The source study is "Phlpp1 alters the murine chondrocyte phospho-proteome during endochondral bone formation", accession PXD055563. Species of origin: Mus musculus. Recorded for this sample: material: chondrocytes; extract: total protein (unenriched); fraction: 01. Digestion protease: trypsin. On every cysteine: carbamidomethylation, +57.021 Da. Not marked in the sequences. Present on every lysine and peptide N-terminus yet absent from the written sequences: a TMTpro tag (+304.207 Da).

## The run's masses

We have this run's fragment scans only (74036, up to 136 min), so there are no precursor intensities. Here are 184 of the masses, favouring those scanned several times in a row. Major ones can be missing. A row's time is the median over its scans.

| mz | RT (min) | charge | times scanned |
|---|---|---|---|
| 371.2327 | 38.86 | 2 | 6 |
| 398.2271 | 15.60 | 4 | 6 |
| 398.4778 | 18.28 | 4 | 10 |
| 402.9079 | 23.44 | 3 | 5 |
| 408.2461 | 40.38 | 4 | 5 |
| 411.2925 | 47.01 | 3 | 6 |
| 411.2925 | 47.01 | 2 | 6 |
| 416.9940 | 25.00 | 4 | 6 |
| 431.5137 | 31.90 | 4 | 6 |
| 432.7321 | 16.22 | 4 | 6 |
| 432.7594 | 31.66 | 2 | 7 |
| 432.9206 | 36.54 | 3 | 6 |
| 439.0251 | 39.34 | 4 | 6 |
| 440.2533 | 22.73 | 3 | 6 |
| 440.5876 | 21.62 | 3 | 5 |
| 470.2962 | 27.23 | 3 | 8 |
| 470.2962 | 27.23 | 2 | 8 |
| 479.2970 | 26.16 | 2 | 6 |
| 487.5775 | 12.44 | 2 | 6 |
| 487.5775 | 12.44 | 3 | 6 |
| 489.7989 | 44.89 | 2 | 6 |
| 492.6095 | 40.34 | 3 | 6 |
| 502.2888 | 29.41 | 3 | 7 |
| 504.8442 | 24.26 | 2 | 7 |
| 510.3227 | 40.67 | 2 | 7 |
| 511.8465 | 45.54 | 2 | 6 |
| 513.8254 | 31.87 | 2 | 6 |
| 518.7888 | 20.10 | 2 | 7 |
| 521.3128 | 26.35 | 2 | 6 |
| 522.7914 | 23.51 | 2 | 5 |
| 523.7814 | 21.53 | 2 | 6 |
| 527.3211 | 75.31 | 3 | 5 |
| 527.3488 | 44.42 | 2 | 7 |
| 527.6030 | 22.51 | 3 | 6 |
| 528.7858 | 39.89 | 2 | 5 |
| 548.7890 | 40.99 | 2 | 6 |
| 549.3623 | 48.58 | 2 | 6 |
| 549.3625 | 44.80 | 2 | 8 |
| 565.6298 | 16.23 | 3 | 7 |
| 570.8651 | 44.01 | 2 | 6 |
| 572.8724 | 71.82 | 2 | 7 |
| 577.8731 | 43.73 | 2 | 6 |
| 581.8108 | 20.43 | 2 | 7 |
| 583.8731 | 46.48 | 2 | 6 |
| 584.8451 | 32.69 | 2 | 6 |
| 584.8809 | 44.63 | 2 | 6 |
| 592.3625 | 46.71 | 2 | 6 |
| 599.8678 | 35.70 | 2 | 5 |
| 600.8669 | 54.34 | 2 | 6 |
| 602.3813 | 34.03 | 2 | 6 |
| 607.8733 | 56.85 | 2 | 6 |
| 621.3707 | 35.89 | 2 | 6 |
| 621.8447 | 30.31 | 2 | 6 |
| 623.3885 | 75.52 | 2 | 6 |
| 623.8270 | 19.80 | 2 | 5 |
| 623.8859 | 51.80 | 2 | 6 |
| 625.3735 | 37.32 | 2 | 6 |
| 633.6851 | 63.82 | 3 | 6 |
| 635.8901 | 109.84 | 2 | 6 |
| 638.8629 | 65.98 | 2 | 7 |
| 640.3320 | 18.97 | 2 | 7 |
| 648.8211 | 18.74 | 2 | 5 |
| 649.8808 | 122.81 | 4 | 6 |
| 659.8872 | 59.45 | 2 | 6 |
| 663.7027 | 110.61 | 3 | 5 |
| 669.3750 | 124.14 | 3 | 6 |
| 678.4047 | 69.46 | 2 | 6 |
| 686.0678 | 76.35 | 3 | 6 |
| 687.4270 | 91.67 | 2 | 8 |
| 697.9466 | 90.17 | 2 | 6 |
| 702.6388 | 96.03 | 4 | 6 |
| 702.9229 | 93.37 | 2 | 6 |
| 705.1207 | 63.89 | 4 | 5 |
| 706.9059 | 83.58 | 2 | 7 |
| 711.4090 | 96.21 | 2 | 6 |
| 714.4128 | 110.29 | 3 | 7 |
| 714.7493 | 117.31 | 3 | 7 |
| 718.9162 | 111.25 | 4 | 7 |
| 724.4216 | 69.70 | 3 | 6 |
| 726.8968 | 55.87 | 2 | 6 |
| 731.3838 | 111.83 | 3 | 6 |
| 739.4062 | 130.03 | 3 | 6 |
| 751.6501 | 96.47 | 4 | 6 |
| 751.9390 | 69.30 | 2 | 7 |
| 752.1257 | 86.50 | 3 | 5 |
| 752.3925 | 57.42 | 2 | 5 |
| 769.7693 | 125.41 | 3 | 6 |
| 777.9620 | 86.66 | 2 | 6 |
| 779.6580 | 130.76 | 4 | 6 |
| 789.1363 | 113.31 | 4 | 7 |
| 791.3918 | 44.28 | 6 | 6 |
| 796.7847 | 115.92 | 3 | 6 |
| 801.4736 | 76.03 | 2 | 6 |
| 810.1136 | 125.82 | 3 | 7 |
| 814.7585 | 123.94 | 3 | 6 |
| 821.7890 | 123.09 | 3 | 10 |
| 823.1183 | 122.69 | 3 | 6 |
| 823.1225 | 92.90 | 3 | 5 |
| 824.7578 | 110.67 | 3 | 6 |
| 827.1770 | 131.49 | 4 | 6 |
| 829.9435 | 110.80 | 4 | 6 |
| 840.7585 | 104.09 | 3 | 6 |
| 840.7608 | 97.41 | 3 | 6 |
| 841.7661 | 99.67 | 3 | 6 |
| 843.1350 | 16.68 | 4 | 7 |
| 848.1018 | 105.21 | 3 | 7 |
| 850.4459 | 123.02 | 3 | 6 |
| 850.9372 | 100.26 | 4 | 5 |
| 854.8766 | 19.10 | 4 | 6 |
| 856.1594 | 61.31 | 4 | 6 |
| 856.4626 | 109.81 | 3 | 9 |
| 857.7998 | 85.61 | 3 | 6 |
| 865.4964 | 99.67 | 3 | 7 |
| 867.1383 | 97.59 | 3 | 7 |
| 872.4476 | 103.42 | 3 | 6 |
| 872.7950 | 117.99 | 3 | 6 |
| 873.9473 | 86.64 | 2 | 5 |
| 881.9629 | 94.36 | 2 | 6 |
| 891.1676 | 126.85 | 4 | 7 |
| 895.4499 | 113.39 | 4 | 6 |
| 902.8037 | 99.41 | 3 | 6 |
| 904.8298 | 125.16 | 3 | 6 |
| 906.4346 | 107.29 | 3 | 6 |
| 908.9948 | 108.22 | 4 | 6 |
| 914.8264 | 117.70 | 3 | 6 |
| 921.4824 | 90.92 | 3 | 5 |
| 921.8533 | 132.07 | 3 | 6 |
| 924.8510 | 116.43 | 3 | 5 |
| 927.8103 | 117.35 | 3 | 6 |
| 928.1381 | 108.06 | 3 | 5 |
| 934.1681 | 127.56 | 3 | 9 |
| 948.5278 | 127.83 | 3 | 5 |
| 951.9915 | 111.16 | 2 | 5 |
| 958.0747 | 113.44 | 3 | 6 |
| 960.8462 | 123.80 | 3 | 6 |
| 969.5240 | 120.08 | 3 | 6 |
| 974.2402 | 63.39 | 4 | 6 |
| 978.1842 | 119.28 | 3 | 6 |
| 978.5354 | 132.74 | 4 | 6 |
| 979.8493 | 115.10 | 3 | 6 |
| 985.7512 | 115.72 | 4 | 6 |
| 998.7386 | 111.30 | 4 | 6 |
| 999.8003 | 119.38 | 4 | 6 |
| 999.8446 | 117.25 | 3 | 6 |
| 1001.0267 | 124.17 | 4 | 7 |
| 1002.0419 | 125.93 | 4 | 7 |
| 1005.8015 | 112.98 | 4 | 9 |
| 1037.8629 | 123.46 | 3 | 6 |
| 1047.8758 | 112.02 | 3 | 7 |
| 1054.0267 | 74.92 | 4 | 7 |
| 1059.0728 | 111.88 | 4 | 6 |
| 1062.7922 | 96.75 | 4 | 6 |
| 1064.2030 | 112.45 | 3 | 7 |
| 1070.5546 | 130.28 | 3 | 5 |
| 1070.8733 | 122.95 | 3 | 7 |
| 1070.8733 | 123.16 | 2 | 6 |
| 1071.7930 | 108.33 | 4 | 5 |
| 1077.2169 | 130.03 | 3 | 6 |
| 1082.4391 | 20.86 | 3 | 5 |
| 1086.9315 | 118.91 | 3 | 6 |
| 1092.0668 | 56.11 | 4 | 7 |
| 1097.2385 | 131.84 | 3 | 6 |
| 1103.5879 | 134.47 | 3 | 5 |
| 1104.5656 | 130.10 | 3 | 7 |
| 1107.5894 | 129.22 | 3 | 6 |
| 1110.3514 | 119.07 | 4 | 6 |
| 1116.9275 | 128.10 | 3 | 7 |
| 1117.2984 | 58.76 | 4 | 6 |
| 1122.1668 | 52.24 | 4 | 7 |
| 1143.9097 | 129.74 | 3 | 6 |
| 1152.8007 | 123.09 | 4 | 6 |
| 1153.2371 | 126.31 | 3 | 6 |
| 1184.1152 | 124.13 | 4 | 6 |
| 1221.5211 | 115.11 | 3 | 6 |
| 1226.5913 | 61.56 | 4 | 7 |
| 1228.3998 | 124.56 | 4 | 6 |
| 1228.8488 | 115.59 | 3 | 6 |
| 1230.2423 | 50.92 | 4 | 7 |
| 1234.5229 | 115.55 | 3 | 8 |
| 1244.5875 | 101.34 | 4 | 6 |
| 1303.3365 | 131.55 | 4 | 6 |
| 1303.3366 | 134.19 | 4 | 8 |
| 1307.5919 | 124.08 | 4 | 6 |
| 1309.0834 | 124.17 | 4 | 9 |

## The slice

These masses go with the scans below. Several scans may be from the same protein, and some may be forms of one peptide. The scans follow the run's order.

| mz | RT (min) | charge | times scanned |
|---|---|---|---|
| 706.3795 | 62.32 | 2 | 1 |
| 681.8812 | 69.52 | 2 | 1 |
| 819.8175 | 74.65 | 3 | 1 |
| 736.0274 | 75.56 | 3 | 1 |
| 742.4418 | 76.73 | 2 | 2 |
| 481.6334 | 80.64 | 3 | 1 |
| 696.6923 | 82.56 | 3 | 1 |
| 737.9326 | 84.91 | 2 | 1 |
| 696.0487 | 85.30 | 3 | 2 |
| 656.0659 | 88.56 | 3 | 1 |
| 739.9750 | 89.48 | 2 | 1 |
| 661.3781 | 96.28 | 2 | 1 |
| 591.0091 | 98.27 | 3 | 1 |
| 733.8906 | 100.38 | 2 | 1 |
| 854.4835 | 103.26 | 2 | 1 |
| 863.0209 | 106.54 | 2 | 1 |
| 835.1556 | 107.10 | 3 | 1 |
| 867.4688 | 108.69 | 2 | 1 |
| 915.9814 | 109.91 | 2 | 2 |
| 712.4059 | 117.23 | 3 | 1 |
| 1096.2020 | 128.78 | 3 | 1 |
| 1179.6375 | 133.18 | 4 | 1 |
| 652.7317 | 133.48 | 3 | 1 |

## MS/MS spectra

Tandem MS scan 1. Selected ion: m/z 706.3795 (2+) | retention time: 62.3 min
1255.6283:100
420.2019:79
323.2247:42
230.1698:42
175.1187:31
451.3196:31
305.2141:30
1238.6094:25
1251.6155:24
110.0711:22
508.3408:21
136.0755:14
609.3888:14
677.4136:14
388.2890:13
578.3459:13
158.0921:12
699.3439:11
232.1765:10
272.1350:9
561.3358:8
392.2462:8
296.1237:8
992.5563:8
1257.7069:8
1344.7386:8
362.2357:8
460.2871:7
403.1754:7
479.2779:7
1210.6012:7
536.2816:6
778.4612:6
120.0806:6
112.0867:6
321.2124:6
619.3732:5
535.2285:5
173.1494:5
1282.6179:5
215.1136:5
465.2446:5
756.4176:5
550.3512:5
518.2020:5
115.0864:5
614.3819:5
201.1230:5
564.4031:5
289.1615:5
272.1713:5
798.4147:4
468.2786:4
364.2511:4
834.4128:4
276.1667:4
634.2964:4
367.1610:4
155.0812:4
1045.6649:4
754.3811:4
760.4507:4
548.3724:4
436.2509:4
Peptide call: SSVVTVDMGGR
Certainty: secure, 99%
Also possible: none
Peak identities: 420.2019 (y(4)+), 175.1187 (y(1)+), 305.2141 (tag ion), 677.4136 (b(4)+), 578.3459 (b(3)+), 158.0921 (y(1)-NH3+), 272.1350 (y(3)-NH3+), 392.2462 (b(1)+), 992.5563 (b(7)+), 403.1754 (y(4)-NH3+), 479.2779 (b(2)+), 778.4612 (b(5)+), 112.0867 (immonium R-NH3), 535.2285 (y(5)+), 215.1136 (y(2)-NH3+), 550.3512 (a(3)+), 518.2020 (y(5)-NH3+), 289.1615 (y(3)+), 364.2511 (a(1)+), 834.4128 (y(8)+), 634.2964 (y(6)+), 760.4507 (b(5)-H2O+)

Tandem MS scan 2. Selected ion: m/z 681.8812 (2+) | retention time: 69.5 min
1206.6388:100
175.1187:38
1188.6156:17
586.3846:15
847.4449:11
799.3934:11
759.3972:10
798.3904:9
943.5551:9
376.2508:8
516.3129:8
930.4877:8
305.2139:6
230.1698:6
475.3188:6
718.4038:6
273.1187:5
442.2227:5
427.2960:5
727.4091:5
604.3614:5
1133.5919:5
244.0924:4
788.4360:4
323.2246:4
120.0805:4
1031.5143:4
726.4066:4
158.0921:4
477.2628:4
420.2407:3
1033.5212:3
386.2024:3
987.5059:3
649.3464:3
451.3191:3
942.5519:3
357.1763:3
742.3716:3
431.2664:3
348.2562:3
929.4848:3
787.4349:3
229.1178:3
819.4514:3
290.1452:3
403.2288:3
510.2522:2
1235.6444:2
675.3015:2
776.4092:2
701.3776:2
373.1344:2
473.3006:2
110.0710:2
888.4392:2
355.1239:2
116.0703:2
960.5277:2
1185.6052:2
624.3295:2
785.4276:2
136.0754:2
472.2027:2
Peptide call: AVENELLDR
Certainty: secure, 99%
Also possible: none
Peak identities: 175.1187 (y(1)+), 847.4449 (b(5)+), 759.3972 (y(6)+), 376.2508 (b(1)+), 516.3129 (y(4)+), 305.2139 (tag ion), 475.3188 (b(2)+), 718.4038 (b(4)+), 273.1187 (y(2)-NH3+), 604.3614 (b(3)+), 158.0921 (y(1)-NH3+), 386.2024 (y(3)-NH3+), 987.5059 (y(8)+), 357.1763 (int. NEL), 742.3716 (y(6)-NH3+), 348.2562 (a(1)+), 819.4514 (a(5)+), 290.1452 (y(2)+), 403.2288 (y(3)+), 701.3776 (b(4)-NH3+), 373.1344 (int. ENE), 888.4392 (y(7)+), 355.1239 (int. ENE-H2O), 960.5277 (b(6)+), 472.2027 (int. VENE)

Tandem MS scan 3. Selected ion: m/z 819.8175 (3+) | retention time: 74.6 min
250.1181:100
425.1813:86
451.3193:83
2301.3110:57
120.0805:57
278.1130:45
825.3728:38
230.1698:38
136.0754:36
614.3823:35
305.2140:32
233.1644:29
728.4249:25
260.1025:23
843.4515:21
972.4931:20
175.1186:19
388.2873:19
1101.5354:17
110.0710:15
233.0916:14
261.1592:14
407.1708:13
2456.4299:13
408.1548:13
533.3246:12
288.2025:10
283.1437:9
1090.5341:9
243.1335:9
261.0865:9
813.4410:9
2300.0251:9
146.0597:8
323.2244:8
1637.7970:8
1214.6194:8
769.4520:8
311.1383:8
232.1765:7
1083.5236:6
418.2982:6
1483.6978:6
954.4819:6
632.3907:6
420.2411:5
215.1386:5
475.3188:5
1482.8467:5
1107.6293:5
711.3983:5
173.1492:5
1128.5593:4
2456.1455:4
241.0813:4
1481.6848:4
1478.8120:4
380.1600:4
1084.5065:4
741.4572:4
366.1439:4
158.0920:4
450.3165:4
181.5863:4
Peptide call: KLEELEKEEELR
Certainty: probable, 90%
Also possible: none
Peak identities: 305.2140 (tag ion), 175.1186 (y(1)+), 288.2025 (y(2)+), 1107.6293 (y(6)+), 1478.8120 (y(9)+), 158.0920 (y(1)-NH3+)

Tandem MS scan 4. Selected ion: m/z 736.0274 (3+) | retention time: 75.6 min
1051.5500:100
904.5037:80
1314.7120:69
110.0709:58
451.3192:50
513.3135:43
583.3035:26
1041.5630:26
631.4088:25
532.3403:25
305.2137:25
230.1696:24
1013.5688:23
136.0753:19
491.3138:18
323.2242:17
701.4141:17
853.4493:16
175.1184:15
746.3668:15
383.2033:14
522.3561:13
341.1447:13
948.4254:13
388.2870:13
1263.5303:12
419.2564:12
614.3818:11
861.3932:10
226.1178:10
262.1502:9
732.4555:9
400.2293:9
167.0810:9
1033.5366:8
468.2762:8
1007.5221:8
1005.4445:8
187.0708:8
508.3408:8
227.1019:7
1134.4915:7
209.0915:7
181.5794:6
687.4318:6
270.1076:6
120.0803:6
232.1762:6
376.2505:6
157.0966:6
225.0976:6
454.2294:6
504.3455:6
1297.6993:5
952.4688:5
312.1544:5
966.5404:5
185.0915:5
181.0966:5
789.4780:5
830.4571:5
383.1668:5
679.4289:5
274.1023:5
Peptide call: YDYN(+0.98)SGEELESYK
Certainty: secure, 99%
Also possible: none
Peak identities: 451.3192 (y(1)+), 583.3035 (b(2)+), 305.2137 (tag ion), 136.0753 (immonium Y), 701.4141 (y(3)+), 746.3668 (b(3)+), 948.4254 (b(5)+), 1263.5303 (b(8)+), 614.3818 (y(2)+), 861.3932 (b(4)+), 468.2762 (b(1)+), 1005.4445 (b(6)+), 1134.4915 (b(7)+), 830.4571 (y(4)+)

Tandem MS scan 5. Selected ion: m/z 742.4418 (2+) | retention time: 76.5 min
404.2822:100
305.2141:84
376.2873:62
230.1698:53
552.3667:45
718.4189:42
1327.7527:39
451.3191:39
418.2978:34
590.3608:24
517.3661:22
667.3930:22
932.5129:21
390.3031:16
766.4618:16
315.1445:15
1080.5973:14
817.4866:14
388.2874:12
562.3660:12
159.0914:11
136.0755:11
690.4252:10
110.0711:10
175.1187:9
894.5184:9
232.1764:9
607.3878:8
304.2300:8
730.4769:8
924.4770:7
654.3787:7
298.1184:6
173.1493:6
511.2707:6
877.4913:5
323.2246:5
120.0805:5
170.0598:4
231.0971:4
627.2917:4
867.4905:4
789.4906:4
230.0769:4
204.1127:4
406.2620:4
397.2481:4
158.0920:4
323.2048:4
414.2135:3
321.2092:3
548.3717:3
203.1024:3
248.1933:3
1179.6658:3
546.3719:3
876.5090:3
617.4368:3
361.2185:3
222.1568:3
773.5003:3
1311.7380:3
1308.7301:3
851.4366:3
Peptide call: VWQVDTK
Certainty: secure, 99%
Also possible: none
Peak identities: 404.2822 (b(1)+), 305.2141 (tag ion), 376.2873 (a(1)+), 552.3667 (y(2)+), 718.4189 (b(3)+), 451.3191 (y(1)+), 590.3608 (b(2)+), 667.3930 (y(3)+), 932.5129 (b(5)+), 766.4618 (y(4)+), 315.1445 (int. WQ), 1080.5973 (y(6)+), 817.4866 (b(4)+), 562.3660 (a(2)+), 159.0914 (immonium W), 690.4252 (a(3)+), 894.5184 (y(5)+), 877.4913 (y(5)-NH3+), 789.4906 (a(4)+), 414.2135 (int. WQV), 876.5090 (y(5)-H2O+)

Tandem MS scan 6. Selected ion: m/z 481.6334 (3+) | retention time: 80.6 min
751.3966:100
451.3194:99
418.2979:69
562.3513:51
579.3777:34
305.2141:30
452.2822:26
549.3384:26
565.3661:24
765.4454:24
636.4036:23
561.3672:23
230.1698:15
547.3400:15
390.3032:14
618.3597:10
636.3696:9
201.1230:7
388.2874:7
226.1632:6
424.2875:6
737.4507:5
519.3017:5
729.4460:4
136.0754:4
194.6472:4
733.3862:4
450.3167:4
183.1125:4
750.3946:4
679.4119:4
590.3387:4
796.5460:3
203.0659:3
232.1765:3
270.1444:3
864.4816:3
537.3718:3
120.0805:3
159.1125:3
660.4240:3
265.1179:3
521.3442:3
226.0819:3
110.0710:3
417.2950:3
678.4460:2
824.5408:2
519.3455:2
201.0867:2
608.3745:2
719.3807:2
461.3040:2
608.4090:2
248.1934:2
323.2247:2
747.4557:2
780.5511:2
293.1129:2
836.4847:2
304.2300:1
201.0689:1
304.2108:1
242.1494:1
Peptide call: FIAEVQK
Certainty: secure, 99%
Also possible: none
Peak identities: 451.3194 (y(1)+), 562.3513 (y(2)-NH3+), 579.3777 (y(2)+), 305.2141 (tag ion), 452.2822 (b(1)+), 565.3661 (b(2)+), 765.4454 (b(4)+), 636.4036 (b(3)+), 561.3672 (y(2)-H2O+), 226.1632 (y(1)++), 424.2875 (a(1)+), 737.4507 (a(4)+), 537.3718 (a(2)+), 120.0805 (immonium F), 678.4460 (y(3)+), 201.0867 (int. AE), 608.4090 (a(3)+)

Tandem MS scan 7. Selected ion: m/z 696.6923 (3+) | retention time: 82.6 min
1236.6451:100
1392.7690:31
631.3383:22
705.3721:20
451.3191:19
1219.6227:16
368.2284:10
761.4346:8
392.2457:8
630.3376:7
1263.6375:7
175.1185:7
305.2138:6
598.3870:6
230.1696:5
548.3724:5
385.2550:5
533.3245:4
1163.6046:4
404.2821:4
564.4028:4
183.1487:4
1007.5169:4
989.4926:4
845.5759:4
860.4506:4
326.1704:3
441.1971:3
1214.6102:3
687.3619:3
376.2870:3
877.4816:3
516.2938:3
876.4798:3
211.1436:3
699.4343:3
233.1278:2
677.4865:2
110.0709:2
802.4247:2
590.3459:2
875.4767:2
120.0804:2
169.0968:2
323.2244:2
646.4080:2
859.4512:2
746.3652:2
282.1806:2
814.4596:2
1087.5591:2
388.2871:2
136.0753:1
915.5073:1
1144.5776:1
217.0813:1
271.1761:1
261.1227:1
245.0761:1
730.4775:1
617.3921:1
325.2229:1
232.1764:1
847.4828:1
Peptide call: SPTDPLDDEDTFK
Certainty: secure, 99%
Also possible: none
Peak identities: 705.3721 (b(4)+), 451.3191 (y(1)+), 392.2457 (b(1)+), 305.2138 (tag ion), 598.3870 (y(2)+), 687.3619 (b(4)-H2O+), 699.4343 (y(3)+), 802.4247 (b(5)+), 590.3459 (b(3)+), 120.0804 (immonium F), 814.4596 (y(4)+), 915.5073 (b(6)+)
Probably mixed in: VELDNMPLR (2+), giving 175.1185 (y(1)+), 385.2550 (y(3)+), 516.2938 (y(4)+), 533.3245 (b(2)+), 630.3376 (y(5)+), 646.4080 (b(3)+), 761.4346 (b(4)+), 875.4767 (b(5)+)

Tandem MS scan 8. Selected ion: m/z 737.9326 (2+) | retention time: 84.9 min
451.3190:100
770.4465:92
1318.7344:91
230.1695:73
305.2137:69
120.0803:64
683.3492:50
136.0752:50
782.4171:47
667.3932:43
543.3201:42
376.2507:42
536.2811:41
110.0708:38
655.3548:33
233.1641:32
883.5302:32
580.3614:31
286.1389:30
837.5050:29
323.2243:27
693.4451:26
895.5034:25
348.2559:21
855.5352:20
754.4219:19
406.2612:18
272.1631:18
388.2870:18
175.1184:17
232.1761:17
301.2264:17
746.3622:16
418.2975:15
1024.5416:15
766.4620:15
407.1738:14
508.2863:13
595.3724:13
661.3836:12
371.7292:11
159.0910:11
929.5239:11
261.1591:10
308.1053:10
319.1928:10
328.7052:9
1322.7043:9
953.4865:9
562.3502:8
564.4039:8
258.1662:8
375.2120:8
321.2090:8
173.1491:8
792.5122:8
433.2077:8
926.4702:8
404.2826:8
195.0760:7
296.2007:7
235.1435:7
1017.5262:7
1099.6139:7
Peptide call: ACFVLEK
Certainty: secure, 99%
Also possible: none
Peak identities: 451.3190 (y(1)+), 305.2137 (tag ion), 120.0803 (immonium F), 683.3492 (b(3)+), 782.4171 (b(4)+), 376.2507 (b(1)+), 536.2811 (b(2)+), 655.3548 (a(3)+), 580.3614 (y(2)+), 693.4451 (y(3)+), 895.5034 (b(5)+), 348.2559 (a(1)+), 754.4219 (a(4)+), 1024.5416 (b(6)+), 407.1738 (int. CFV), 508.2863 (a(2)+), 562.3502 (y(2)-H2O+), 792.5122 (y(4)+), 1099.6139 (y(6)+)

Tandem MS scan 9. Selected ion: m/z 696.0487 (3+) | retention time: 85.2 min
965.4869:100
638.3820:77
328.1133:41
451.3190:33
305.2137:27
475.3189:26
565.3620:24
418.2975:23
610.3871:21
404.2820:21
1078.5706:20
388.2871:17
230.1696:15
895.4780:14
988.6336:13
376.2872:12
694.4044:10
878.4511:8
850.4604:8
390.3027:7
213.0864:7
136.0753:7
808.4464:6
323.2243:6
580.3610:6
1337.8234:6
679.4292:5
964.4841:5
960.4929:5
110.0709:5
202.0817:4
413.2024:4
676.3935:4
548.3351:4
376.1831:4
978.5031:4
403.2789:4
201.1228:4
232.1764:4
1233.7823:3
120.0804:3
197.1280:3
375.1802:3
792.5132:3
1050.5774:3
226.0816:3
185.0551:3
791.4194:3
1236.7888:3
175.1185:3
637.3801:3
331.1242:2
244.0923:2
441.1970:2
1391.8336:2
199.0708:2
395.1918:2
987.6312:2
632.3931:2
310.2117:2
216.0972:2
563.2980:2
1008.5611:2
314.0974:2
Peptide call: IGYPDDIISNENK
Certainty: secure, 99%
Also possible: none
Peak identities: 965.4869 (b(6)+), 638.3820 (b(3)+), 328.1133 (int. PDD), 451.3190 (y(1)+), 305.2137 (tag ion), 475.3189 (b(2)+), 565.3620 (y(2)+), 418.2975 (b(1)+), 610.3871 (a(3)+), 1078.5706 (b(7)+), 895.4780 (y(5)+), 694.4044 (y(3)+), 878.4511 (y(5)-NH3+), 850.4604 (b(5)+), 390.3027 (a(1)+), 213.0864 (int. PD), 136.0753 (immonium Y), 808.4464 (y(4)+), 202.0817 (int. SN), 676.3935 (y(3)-H2O+), 548.3351 (y(2)-NH3+), 201.1228 (int. IS), 1050.5774 (a(7)+), 226.0816 (int. NE-H2O), 791.4194 (y(4)-NH3+), 331.1242 (int. SNE), 244.0923 (int. NE), 441.1970 (int. PDDI), 216.0972 (int. NE-CO), 1008.5611 (y(6)+)

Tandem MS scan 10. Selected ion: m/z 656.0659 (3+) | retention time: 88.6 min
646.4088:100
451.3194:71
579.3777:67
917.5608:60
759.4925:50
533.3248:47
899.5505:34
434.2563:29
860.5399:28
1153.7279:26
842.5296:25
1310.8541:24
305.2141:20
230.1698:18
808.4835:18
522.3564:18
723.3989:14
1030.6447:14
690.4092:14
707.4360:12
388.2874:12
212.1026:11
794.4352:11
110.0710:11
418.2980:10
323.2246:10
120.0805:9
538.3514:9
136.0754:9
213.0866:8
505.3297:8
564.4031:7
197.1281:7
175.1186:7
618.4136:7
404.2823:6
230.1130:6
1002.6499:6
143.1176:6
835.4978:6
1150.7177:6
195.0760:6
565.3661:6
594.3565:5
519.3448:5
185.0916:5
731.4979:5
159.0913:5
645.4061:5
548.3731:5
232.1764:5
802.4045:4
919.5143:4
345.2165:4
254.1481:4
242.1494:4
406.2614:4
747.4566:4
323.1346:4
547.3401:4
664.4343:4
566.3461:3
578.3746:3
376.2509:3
Peptide call: TLVLEGLEKAER
Certainty: secure, 99%
Also possible: none
Peak identities: 917.5608 (b(6)+), 899.5505 (b(6)-H2O+), 860.5399 (b(5)+), 842.5296 (b(5)-H2O+), 305.2141 (tag ion), 1030.6447 (b(7)+), 175.1186 (y(1)+), 618.4136 (b(3)+), 1002.6499 (a(7)+), 519.3448 (b(2)+), 731.4979 (b(4)+), 919.5143 (y(5)-NH3+), 406.2614 (b(1)+)

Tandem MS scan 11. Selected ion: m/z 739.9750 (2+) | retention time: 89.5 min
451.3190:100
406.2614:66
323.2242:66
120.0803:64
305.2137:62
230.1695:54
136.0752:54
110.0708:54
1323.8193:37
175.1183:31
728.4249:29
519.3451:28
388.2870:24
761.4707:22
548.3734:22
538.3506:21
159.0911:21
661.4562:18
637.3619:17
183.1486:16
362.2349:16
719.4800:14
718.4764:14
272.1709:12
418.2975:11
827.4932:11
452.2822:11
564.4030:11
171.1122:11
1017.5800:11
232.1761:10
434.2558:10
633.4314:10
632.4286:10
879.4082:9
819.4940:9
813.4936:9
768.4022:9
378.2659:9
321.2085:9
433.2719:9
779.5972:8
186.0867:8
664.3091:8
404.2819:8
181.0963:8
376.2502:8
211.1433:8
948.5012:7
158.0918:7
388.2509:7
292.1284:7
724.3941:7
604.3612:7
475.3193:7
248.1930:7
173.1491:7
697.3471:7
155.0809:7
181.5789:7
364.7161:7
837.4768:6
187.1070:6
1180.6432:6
Peptide call: TLLEGPLK
Certainty: secure, 99%
Also possible: none
Peak identities: 451.3190 (y(1)+), 406.2614 (b(1)+), 305.2137 (tag ion), 519.3451 (b(2)+), 761.4707 (b(4)+), 661.4562 (y(3)+), 718.4764 (y(4)+), 564.4030 (y(2)+), 632.4286 (b(3)+), 378.2659 (a(1)+)

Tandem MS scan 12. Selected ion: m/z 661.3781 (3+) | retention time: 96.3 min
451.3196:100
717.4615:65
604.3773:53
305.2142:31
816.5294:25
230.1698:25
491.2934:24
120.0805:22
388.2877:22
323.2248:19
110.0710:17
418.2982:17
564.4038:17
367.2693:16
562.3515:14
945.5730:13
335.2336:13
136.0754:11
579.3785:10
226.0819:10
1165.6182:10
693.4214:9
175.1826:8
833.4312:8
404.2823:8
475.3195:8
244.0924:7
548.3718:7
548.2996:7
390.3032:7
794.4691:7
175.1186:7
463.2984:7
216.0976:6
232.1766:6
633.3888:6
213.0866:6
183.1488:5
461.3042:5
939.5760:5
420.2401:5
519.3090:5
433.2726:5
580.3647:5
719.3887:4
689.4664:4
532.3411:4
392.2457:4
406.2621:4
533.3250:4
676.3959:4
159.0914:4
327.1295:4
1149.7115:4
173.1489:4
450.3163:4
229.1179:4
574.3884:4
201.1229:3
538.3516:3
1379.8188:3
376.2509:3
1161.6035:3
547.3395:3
Peptide call: WLLVENETNQK
Certainty: secure, 99%
Also possible: none
Peak identities: 451.3196 (y(1)+), 717.4615 (b(3)+), 604.3773 (b(2)+), 305.2142 (tag ion), 816.5294 (b(4)+), 491.2934 (b(1)+), 562.3515 (y(2)-NH3+), 945.5730 (b(5)+), 579.3785 (y(2)+), 226.0819 (int. EN-H2O), 693.4214 (y(3)+), 244.0924 (int. EN), 794.4691 (y(4)+), 463.2984 (a(1)+), 216.0976 (int. TN), 689.4664 (a(3)+), 676.3959 (y(3)-NH3+), 159.0914 (immonium W), 229.1179 (int. VE), 201.1229 (int. VE-CO)

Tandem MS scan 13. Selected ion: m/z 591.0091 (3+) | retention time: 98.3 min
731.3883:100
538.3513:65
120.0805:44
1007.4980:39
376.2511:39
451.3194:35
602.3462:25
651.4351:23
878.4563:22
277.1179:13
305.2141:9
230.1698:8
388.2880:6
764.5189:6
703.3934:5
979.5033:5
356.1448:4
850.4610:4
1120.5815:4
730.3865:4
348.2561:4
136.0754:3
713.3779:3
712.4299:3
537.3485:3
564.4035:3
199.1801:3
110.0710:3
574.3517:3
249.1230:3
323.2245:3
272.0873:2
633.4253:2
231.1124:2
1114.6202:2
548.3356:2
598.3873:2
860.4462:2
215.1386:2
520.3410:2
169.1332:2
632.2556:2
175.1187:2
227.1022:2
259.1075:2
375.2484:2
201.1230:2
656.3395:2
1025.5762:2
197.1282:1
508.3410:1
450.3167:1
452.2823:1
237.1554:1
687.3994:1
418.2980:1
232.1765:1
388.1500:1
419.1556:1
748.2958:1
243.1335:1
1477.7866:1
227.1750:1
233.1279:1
Peptide call: APEEFELLSK
Certainty: secure, 99%
Also possible: none
Peak identities: 731.3883 (b(4)+), 538.3513 (y(2)+), 120.0805 (immonium F), 1007.4980 (b(6)+), 376.2511 (b(1)+), 451.3194 (y(1)+), 602.3462 (b(3)+), 651.4351 (y(3)+), 878.4563 (b(5)+), 277.1179 (int. EF), 305.2141 (tag ion), 764.5189 (y(4)+), 703.3934 (a(4)+), 979.5033 (a(6)+), 356.1448 (int. PEE), 850.4610 (a(5)+), 1120.5815 (b(7)+), 348.2561 (a(1)+), 713.3779 (b(4)-H2O+), 199.1801 (int. LL-CO), 574.3517 (a(3)+), 249.1230 (int. EF-CO), 633.4253 (y(3)-H2O+), 860.4462 (b(5)-H2O+), 215.1386 (int. EL-CO), 520.3410 (y(2)-H2O+), 632.2556 (int. PEEFE), 227.1022 (int. PE), 259.1075 (int. EF-H2O), 201.1230 (int. LS), 243.1335 (int. EL), 227.1750 (int. LL)

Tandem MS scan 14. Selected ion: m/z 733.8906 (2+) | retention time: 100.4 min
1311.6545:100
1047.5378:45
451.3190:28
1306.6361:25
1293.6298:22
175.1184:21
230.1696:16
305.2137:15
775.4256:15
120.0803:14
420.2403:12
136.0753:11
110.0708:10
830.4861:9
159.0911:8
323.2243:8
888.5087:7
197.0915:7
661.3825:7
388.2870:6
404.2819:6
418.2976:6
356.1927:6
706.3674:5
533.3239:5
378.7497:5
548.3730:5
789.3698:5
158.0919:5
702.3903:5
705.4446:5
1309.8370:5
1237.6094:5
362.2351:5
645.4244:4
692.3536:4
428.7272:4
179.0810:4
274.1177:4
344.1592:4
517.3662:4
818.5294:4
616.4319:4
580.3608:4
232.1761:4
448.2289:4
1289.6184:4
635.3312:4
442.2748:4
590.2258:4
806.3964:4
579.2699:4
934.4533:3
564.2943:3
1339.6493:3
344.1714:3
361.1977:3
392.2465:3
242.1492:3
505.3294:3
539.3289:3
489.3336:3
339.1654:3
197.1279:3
Peptide call: DLQNLMSWR
Certainty: secure, 99%
Also possible: none
Peak identities: 1047.5378 (y(8)+), 175.1184 (y(1)+), 305.2137 (tag ion), 775.4256 (b(4)+), 420.2403 (b(1)+), 159.0911 (immonium W), 888.5087 (b(5)+), 661.3825 (b(3)+), 356.1927 (int. LQN), 533.3239 (b(2)+), 789.3698 (y(6)-NH3+), 158.0919 (y(1)-NH3+), 692.3536 (y(5)+), 448.2289 (y(3)+), 806.3964 (y(6)+), 579.2699 (y(4)+), 934.4533 (y(7)+), 344.1714 (y(2)-NH3+), 361.1977 (y(2)+), 392.2465 (a(1)+), 505.3294 (a(2)+)

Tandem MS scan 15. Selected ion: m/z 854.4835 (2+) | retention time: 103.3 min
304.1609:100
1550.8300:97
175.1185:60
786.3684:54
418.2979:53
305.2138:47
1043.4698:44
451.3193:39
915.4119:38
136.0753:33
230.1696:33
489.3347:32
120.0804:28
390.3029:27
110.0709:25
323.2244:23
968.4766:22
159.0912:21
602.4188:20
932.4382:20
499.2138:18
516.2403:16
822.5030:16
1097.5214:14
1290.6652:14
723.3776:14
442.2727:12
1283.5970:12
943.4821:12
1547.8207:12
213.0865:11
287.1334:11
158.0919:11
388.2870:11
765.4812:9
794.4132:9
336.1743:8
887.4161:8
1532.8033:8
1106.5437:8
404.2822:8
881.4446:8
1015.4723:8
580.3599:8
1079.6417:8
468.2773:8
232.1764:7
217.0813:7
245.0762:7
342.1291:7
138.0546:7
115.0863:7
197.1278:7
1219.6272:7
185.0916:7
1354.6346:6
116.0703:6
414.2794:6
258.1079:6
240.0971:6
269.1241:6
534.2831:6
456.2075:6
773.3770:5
Peptide call: LALYGLGSIPDER
Certainty: secure, 99%
Also possible: none
Peak identities: 304.1609 (y(2)+), 175.1185 (y(1)+), 418.2979 (b(1)+), 305.2138 (tag ion), 136.0753 (immonium Y), 489.3347 (b(2)+), 390.3029 (a(1)+), 602.4188 (b(3)+), 499.2138 (y(4)-NH3+), 516.2403 (y(4)+), 822.5030 (b(5)+), 1290.6652 (y(12)+), 943.4821 (y(9)+), 287.1334 (y(2)-NH3+), 158.0919 (y(1)-NH3+), 765.4812 (b(4)+), 1106.5437 (y(10)+), 1079.6417 (b(8)+), 342.1291 (int. PDE), 1219.6272 (y(11)+), 773.3770 (y(7)+)

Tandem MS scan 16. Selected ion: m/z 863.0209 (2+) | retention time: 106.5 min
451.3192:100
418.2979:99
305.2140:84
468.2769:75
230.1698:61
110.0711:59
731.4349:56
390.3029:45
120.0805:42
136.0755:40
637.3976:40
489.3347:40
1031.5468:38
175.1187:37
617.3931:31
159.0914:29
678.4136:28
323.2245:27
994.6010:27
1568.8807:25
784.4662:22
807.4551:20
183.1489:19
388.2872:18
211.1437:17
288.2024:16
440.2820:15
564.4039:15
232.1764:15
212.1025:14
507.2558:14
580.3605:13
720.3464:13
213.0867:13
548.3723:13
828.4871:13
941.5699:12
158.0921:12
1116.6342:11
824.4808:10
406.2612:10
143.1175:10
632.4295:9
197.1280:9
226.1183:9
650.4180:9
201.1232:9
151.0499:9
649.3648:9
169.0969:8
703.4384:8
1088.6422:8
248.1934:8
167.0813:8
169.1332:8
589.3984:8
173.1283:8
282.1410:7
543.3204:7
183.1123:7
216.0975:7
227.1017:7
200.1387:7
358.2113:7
Peptide call: LAQNPLFWK
Certainty: secure, 99%
Also possible: none
Peak identities: 451.3192 (y(1)+), 418.2979 (b(1)+), 305.2140 (tag ion), 731.4349 (b(4)+), 390.3029 (a(1)+), 120.0805 (immonium F), 637.3976 (y(2)+), 489.3347 (b(2)+), 617.3931 (b(3)+), 159.0914 (immonium W), 994.6010 (y(5)+), 784.4662 (y(3)+), 828.4871 (b(5)+), 941.5699 (b(6)+), 703.4384 (a(4)+), 1088.6422 (b(7)+), 589.3984 (a(3)+), 358.2113 (int. PLF)

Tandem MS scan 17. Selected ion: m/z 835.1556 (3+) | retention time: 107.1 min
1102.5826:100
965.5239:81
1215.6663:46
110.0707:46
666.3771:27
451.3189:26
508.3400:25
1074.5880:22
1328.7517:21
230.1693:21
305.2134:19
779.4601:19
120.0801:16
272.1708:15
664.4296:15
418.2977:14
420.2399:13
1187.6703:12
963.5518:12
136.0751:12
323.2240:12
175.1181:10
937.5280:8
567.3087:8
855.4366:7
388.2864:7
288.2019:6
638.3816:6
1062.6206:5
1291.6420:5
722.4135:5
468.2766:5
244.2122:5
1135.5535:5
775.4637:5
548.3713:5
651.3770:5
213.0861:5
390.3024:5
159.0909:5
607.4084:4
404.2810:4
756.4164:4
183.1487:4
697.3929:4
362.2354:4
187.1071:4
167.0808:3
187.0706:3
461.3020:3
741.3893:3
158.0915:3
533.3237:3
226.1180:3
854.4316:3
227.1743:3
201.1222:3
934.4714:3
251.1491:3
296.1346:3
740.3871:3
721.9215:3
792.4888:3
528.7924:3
Peptide call: DFVLGEHLLLVGNQGVGK
Certainty: secure, 99%
Also possible: none
Peak identities: 1102.5826 (b(7)+), 965.5239 (b(6)+), 1215.6663 (b(8)+), 110.0707 (immonium H), 666.3771 (b(3)+), 451.3189 (y(1)+), 508.3400 (y(2)+), 1074.5880 (a(7)+), 1328.7517 (b(9)+), 305.2134 (tag ion), 779.4601 (b(4)+), 120.0801 (immonium F), 664.4296 (y(4)+), 420.2399 (b(1)+), 1187.6703 (a(8)+), 963.5518 (y(7)+), 937.5280 (a(6)+), 567.3087 (b(2)+), 638.3816 (a(3)+), 1062.6206 (y(8)+), 775.4637 (y(5)-NH3+), 607.4084 (y(3)+), 187.0706 (int. GE), 227.1743 (int. LL), 251.1491 (int. HL), 792.4888 (y(5)+)

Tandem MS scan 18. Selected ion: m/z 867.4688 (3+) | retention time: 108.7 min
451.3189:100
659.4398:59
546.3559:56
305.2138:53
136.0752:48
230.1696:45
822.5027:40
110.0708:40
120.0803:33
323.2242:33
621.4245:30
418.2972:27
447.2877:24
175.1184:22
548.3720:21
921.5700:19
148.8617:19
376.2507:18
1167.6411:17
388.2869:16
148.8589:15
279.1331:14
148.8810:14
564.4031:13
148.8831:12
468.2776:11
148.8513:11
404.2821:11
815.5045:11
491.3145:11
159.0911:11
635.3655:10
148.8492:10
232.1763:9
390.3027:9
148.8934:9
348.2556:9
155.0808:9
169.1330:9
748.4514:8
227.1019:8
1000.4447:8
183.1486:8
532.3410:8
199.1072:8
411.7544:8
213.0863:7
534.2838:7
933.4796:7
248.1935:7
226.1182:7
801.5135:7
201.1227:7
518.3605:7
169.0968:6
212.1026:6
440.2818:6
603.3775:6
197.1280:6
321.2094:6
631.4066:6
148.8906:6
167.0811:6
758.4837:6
Peptide call: AAVLYVMDLSEQCGHGLK as its M+1 isotope
Certainty: secure, 99%
Also possible: none
Peak identities: 451.3189 (y(1)+), 659.4398 (b(4)+), 546.3559 (b(3)+), 305.2138 (tag ion), 136.0752 (immonium Y), 822.5027 (b(5)+), 110.0708 (immonium H), 621.4245 (y(3)+), 447.2877 (b(2)+), 921.5700 (b(6)+), 376.2507 (b(1)+), 1167.6411 (b(8)+), 564.4031 (y(2)+), 815.5045 (y(5)+), 348.2556 (a(1)+), 201.1227 (int. LS), 518.3605 (a(3)+), 758.4837 (y(4)+)

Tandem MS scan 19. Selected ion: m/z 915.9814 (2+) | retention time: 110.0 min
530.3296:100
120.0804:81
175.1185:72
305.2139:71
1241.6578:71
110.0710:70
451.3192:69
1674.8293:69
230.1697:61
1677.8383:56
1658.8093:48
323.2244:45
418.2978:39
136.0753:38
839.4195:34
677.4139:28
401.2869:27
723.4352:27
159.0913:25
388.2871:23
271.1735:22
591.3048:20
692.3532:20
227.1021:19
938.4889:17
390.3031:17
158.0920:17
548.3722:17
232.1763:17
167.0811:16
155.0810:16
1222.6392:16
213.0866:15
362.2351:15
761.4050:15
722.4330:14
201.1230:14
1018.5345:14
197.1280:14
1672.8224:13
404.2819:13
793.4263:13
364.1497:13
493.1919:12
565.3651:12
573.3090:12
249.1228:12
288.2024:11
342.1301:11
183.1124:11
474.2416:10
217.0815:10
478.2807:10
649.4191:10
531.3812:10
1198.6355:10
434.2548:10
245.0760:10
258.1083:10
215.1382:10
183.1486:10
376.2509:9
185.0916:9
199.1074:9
Peptide call: GNDTFVTFDEILR
Certainty: secure, 99%
Also possible: none
Peak identities: 530.3296 (y(4)+), 120.0804 (immonium F), 175.1185 (y(1)+), 305.2139 (tag ion), 839.4195 (b(5)+), 401.2869 (y(3)+), 271.1735 (y(2)-NH3+), 591.3048 (b(3)+), 692.3532 (b(4)+), 938.4889 (b(6)+), 158.0920 (y(1)-NH3+), 1222.6392 (y(10)-H2O+), 362.2351 (b(1)+), 364.1497 (int. DTF), 493.1919 (int. TFDE), 288.2024 (y(2)+)

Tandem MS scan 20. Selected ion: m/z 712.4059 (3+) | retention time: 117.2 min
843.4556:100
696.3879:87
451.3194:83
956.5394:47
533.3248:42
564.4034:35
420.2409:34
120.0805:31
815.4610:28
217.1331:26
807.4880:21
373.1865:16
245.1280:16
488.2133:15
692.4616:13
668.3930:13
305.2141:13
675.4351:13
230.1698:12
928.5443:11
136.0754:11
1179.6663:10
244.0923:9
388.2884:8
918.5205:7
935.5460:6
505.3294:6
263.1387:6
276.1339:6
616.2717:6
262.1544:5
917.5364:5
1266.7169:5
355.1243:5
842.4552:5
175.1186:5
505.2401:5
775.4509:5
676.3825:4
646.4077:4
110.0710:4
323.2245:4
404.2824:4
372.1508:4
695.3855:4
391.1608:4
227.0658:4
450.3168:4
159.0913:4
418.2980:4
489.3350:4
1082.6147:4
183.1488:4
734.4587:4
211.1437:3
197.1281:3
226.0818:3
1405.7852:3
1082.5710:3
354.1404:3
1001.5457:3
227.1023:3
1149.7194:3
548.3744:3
Peptide call: DIYFLPFQDQLK
Certainty: secure, 99%
Also possible: none
Peak identities: 843.4556 (b(4)+), 696.3879 (b(3)+), 451.3194 (y(1)+), 956.5394 (b(5)+), 533.3248 (b(2)+), 564.4034 (y(2)+), 420.2409 (b(1)+), 120.0805 (immonium F), 815.4610 (a(4)+), 217.1331 (int. PF-CO), 807.4880 (y(4)+), 373.1865 (int. PFQ), 245.1280 (int. PF), 488.2133 (int. PFQD), 692.4616 (y(3)+), 668.3930 (a(3)+), 305.2141 (tag ion), 675.4351 (y(3)-NH3+), 928.5443 (a(5)+), 136.0754 (immonium Y), 1179.6663 (y(7)+), 244.0923 (int. QD), 918.5205 (y(5)-NH3+), 935.5460 (y(5)+), 505.3294 (a(2)+), 276.1339 (int. FQ), 616.2717 (int. PFQDQ), 917.5364 (y(5)-H2O+), 372.1508 (int. QDQ), 391.1608 (int. FQD), 1082.6147 (y(6)+), 183.1488 (int. LP-CO), 211.1437 (int. LP)

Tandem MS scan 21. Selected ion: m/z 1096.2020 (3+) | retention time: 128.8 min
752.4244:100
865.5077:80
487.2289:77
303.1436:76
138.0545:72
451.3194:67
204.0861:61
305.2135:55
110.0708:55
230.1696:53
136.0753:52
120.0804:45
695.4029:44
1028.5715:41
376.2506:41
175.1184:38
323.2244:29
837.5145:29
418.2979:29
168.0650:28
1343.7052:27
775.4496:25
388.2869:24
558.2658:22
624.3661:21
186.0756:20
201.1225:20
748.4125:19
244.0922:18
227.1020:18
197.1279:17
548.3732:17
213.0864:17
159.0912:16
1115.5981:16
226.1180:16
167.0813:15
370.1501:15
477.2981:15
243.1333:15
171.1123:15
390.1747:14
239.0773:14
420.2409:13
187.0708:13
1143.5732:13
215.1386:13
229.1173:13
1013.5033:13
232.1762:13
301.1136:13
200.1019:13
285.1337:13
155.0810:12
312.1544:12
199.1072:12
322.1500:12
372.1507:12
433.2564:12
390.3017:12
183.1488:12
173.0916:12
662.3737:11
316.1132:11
Peptide call: ATFAGLYSLDMGEEGDQAIAEALAAPSHF
Certainty: secure, 99%
Also possible: none
Peak identities: 752.4244 (b(5)+), 865.5077 (b(6)+), 487.2289 (y(4)+), 303.1436 (y(2)+), 305.2135 (tag ion), 110.0708 (immonium H), 136.0753 (immonium Y), 120.0804 (immonium F), 695.4029 (b(4)+), 1028.5715 (b(7)+), 376.2506 (b(1)+), 837.5145 (a(6)+), 1343.7052 (b(10)+), 558.2658 (y(5)+), 624.3661 (b(3)+), 201.1225 (int. SL), 244.0922 (int. DQ), 1115.5981 (b(8)+), 477.2981 (b(2)+), 171.1123 (int. GL), 390.1747 (y(3)+), 187.0708 (int. GE), 229.1173 (int. LD), 1013.5033 (y(10)+), 301.1136 (int. GDQ), 200.1019 (int. QA), 285.1337 (y(2)-H2O+), 322.1500 (int. PSH), 372.1507 (int. GDQA), 316.1132 (int. GEE)

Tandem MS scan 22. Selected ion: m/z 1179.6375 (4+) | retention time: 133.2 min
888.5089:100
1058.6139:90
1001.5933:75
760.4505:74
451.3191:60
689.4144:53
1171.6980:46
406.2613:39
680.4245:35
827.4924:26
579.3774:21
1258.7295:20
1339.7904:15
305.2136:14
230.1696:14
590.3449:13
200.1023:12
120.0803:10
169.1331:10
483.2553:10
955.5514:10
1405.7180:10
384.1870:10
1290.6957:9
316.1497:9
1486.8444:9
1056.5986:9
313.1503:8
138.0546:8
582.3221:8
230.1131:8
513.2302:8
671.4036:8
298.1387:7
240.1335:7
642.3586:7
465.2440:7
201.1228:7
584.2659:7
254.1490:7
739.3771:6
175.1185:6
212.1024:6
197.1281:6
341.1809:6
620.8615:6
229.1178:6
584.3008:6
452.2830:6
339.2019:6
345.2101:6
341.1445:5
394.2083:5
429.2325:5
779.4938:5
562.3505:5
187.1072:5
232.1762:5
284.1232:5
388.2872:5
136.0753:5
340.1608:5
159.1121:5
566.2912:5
Peptide call: TPSVAQIGISVELLDSLAQQTPVGSAAVSSVDSFTQFTQK
Certainty: probable, 90%
Also possible: none
Peak identities: 888.5089 (b(6)+), 1058.6139 (b(8)+), 1001.5933 (b(7)+), 760.4505 (b(5)+), 451.3191 (y(1)+), 689.4144 (b(4)+), 1171.6980 (b(9)+), 406.2613 (b(1)+), 680.4245 (y(3)+), 827.4924 (y(4)+), 579.3774 (y(2)+), 1258.7295 (b(10)+), 1339.7904 (b(11)-H2O+), 305.2136 (tag ion), 590.3449 (b(3)+), 200.1023 (int. AQ), 120.0803 (immonium F), 169.1331 (int. PV-CO), 483.2553 (int. PSVAQ), 955.5514 (y(5)+), 1405.7180 (y(9)+), 1290.6957 (y(8)+), 316.1497 (int. SVE), 1486.8444 (b(12)+), 1056.5986 (y(6)+), 230.1131 (int. QT), 671.4036 (b(4)-H2O+), 298.1387 (int. SVE-H2O), 201.1228 (int. IS), 254.1490 (int. PVG), 212.1024 (int. QT-H2O), 197.1281 (int. PV), 341.1809 (int. PVGS), 229.1178 (int. VE), 429.2325 (int. ISVE), 562.3505 (a(3)+), 187.1072 (int. SV), 159.1121 (int. SV-CO)

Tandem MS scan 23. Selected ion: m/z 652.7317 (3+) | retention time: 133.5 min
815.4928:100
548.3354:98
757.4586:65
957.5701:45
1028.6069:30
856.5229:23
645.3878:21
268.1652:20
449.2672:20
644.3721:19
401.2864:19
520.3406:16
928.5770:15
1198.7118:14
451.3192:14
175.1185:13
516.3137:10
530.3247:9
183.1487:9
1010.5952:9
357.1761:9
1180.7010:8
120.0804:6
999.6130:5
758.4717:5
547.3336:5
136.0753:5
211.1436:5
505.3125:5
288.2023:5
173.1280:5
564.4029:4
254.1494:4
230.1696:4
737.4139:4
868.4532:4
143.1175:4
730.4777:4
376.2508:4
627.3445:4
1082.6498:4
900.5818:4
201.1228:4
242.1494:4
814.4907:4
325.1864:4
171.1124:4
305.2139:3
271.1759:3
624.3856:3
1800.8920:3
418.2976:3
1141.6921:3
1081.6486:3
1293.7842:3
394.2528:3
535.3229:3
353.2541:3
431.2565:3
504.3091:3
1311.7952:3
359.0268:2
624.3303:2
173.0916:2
Peptide call: GSVPLGLATVLQDLLR
Certainty: secure, 99%
Also possible: none
Peak identities: 815.4928 (b(6)+), 548.3354 (b(3)+), 757.4586 (y(6)+), 957.5701 (y(8)+), 1028.6069 (y(9)+), 856.5229 (y(7)+), 645.3878 (b(4)+), 268.1652 (int. PLG), 449.2672 (b(2)+), 644.3721 (y(5)+), 401.2864 (y(3)+), 520.3406 (a(3)+), 928.5770 (b(7)+), 1198.7118 (y(11)+), 175.1185 (y(1)+), 516.3137 (y(4)+), 530.3247 (b(3)-H2O+), 183.1487 (int. PL-CO), 1010.5952 (y(9)-H2O+), 357.1761 (int. LQD), 1180.7010 (y(11)-H2O+), 999.6130 (b(8)+), 758.4717 (b(5)+), 211.1436 (int. PL), 288.2023 (y(2)+), 173.1280 (int. TV-CO), 143.1175 (int. LG-CO), 730.4777 (a(5)+), 627.3445 (y(5)-NH3+), 1082.6498 (b(9)-H2O+), 900.5818 (a(7)+), 201.1228 (int. TV), 242.1494 (int. LQ), 171.1124 (int. LG), 305.2139 (tag ion), 271.1759 (y(2)-NH3+), 1141.6921 (y(10)+), 1293.7842 (y(12)-H2O+), 431.2565 (b(2)-H2O+), 1311.7952 (y(12)+), 173.0916 (int. AT)

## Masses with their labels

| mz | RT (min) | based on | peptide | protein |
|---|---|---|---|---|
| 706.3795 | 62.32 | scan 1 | SSVVTVDMGGR | Vwa8 |
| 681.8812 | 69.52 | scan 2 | AVENELLDR | Gss |
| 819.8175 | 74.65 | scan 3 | KLEELEKEEELR | Gtpbp4 |
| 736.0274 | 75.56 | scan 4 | YDYN(+0.98)SGEELESYK | Strap |
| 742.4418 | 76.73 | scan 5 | VWQVDTK | Aamp |
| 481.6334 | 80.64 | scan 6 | FIAEVQK | Maged1 |
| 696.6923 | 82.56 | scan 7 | SPTDPLDDEDTFK | Mre11 |
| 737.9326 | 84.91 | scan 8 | ACFVLEK | Maged1 |
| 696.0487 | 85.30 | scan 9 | IGYPDDIISNENK | Mme |
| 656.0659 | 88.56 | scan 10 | TLVLEGLEKAER | Vwa8 |
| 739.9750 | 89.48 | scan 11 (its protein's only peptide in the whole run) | TLLEGPLK | Ltbp2 (rests on one peptide) |
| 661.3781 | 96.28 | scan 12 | WLLVENETNQK | Vwa8 |
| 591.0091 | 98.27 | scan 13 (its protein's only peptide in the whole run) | APEEFELLSK | Tmlhe (rests on one peptide) |
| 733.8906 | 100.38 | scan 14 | DLQNLMSWR | Mme |
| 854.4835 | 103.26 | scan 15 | LALYGLGSIPDER | Mre11 |
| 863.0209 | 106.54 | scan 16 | LAQNPLFWK | Hikeshi |
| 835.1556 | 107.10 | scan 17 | DFVLGEHLLLVGNQGVGK | Vwa8 |
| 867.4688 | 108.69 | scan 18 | AAVLYVMDLSEQCGHGLK as its M+1 isotope | Gtpbp4 |
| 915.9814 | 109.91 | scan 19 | GNDTFVTFDEILR | Mre11 |
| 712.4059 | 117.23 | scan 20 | DIYFLPFQDQLK | Vwa8 |
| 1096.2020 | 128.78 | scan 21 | ATFAGLYSLDMGEEGDQAIAEALAAPSHF | Gss |
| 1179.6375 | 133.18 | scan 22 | TPSVAQIGISVELLDSLAQQTPVGSAAVSSVDSFTQFTQK | Hikeshi |
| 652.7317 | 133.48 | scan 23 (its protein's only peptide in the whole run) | GSVPLGLATVLQDLLR | Chmp7 (rests on one peptide) |

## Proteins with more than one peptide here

- Scans 1, 10, 12, 17 and 20: 5 peptides of von Willebrand factor A domain-containing protein 8 (Vwa8, Q8CC88). These scans cover residues 171-182, 264-275, 769-786, 1279-1289 and 1496-1506 of its 1905 residues.
- Scans 2 and 21: 2 peptides of Glutathione synthetase (Gss, P51855). These scans cover residues 222-230 and 333-361 of its 474 residues.
- Scans 3 and 18: 2 peptides of GTP-binding protein 4 (Gtpbp4, Q99ME9). These scans cover residues 249-266 and 449-460 of its 634 residues.
- Scans 6 and 8: 2 peptides of Melanoma-associated antigen D1 (Maged1, Q9QYH6). These scans cover residues 513-519 and 647-653 of its 775 residues.
- Scans 7, 15 and 19: 3 peptides of Double-strand break repair protein MRE11 (Mre11, Q61216). These scans cover residues 2-14, 33-45 and 176-188 of its 706 residues.
- Scans 9 and 14: 2 peptides of Neprilysin (Mme, Q61391). These scans cover residues 366-374 and 480-492 of its 750 residues.
- Scans 16 and 22: 2 peptides of Protein Hikeshi (Hikeshi, Q9DD02). These scans cover residues 105-144 and 188-196 of its 197 residues.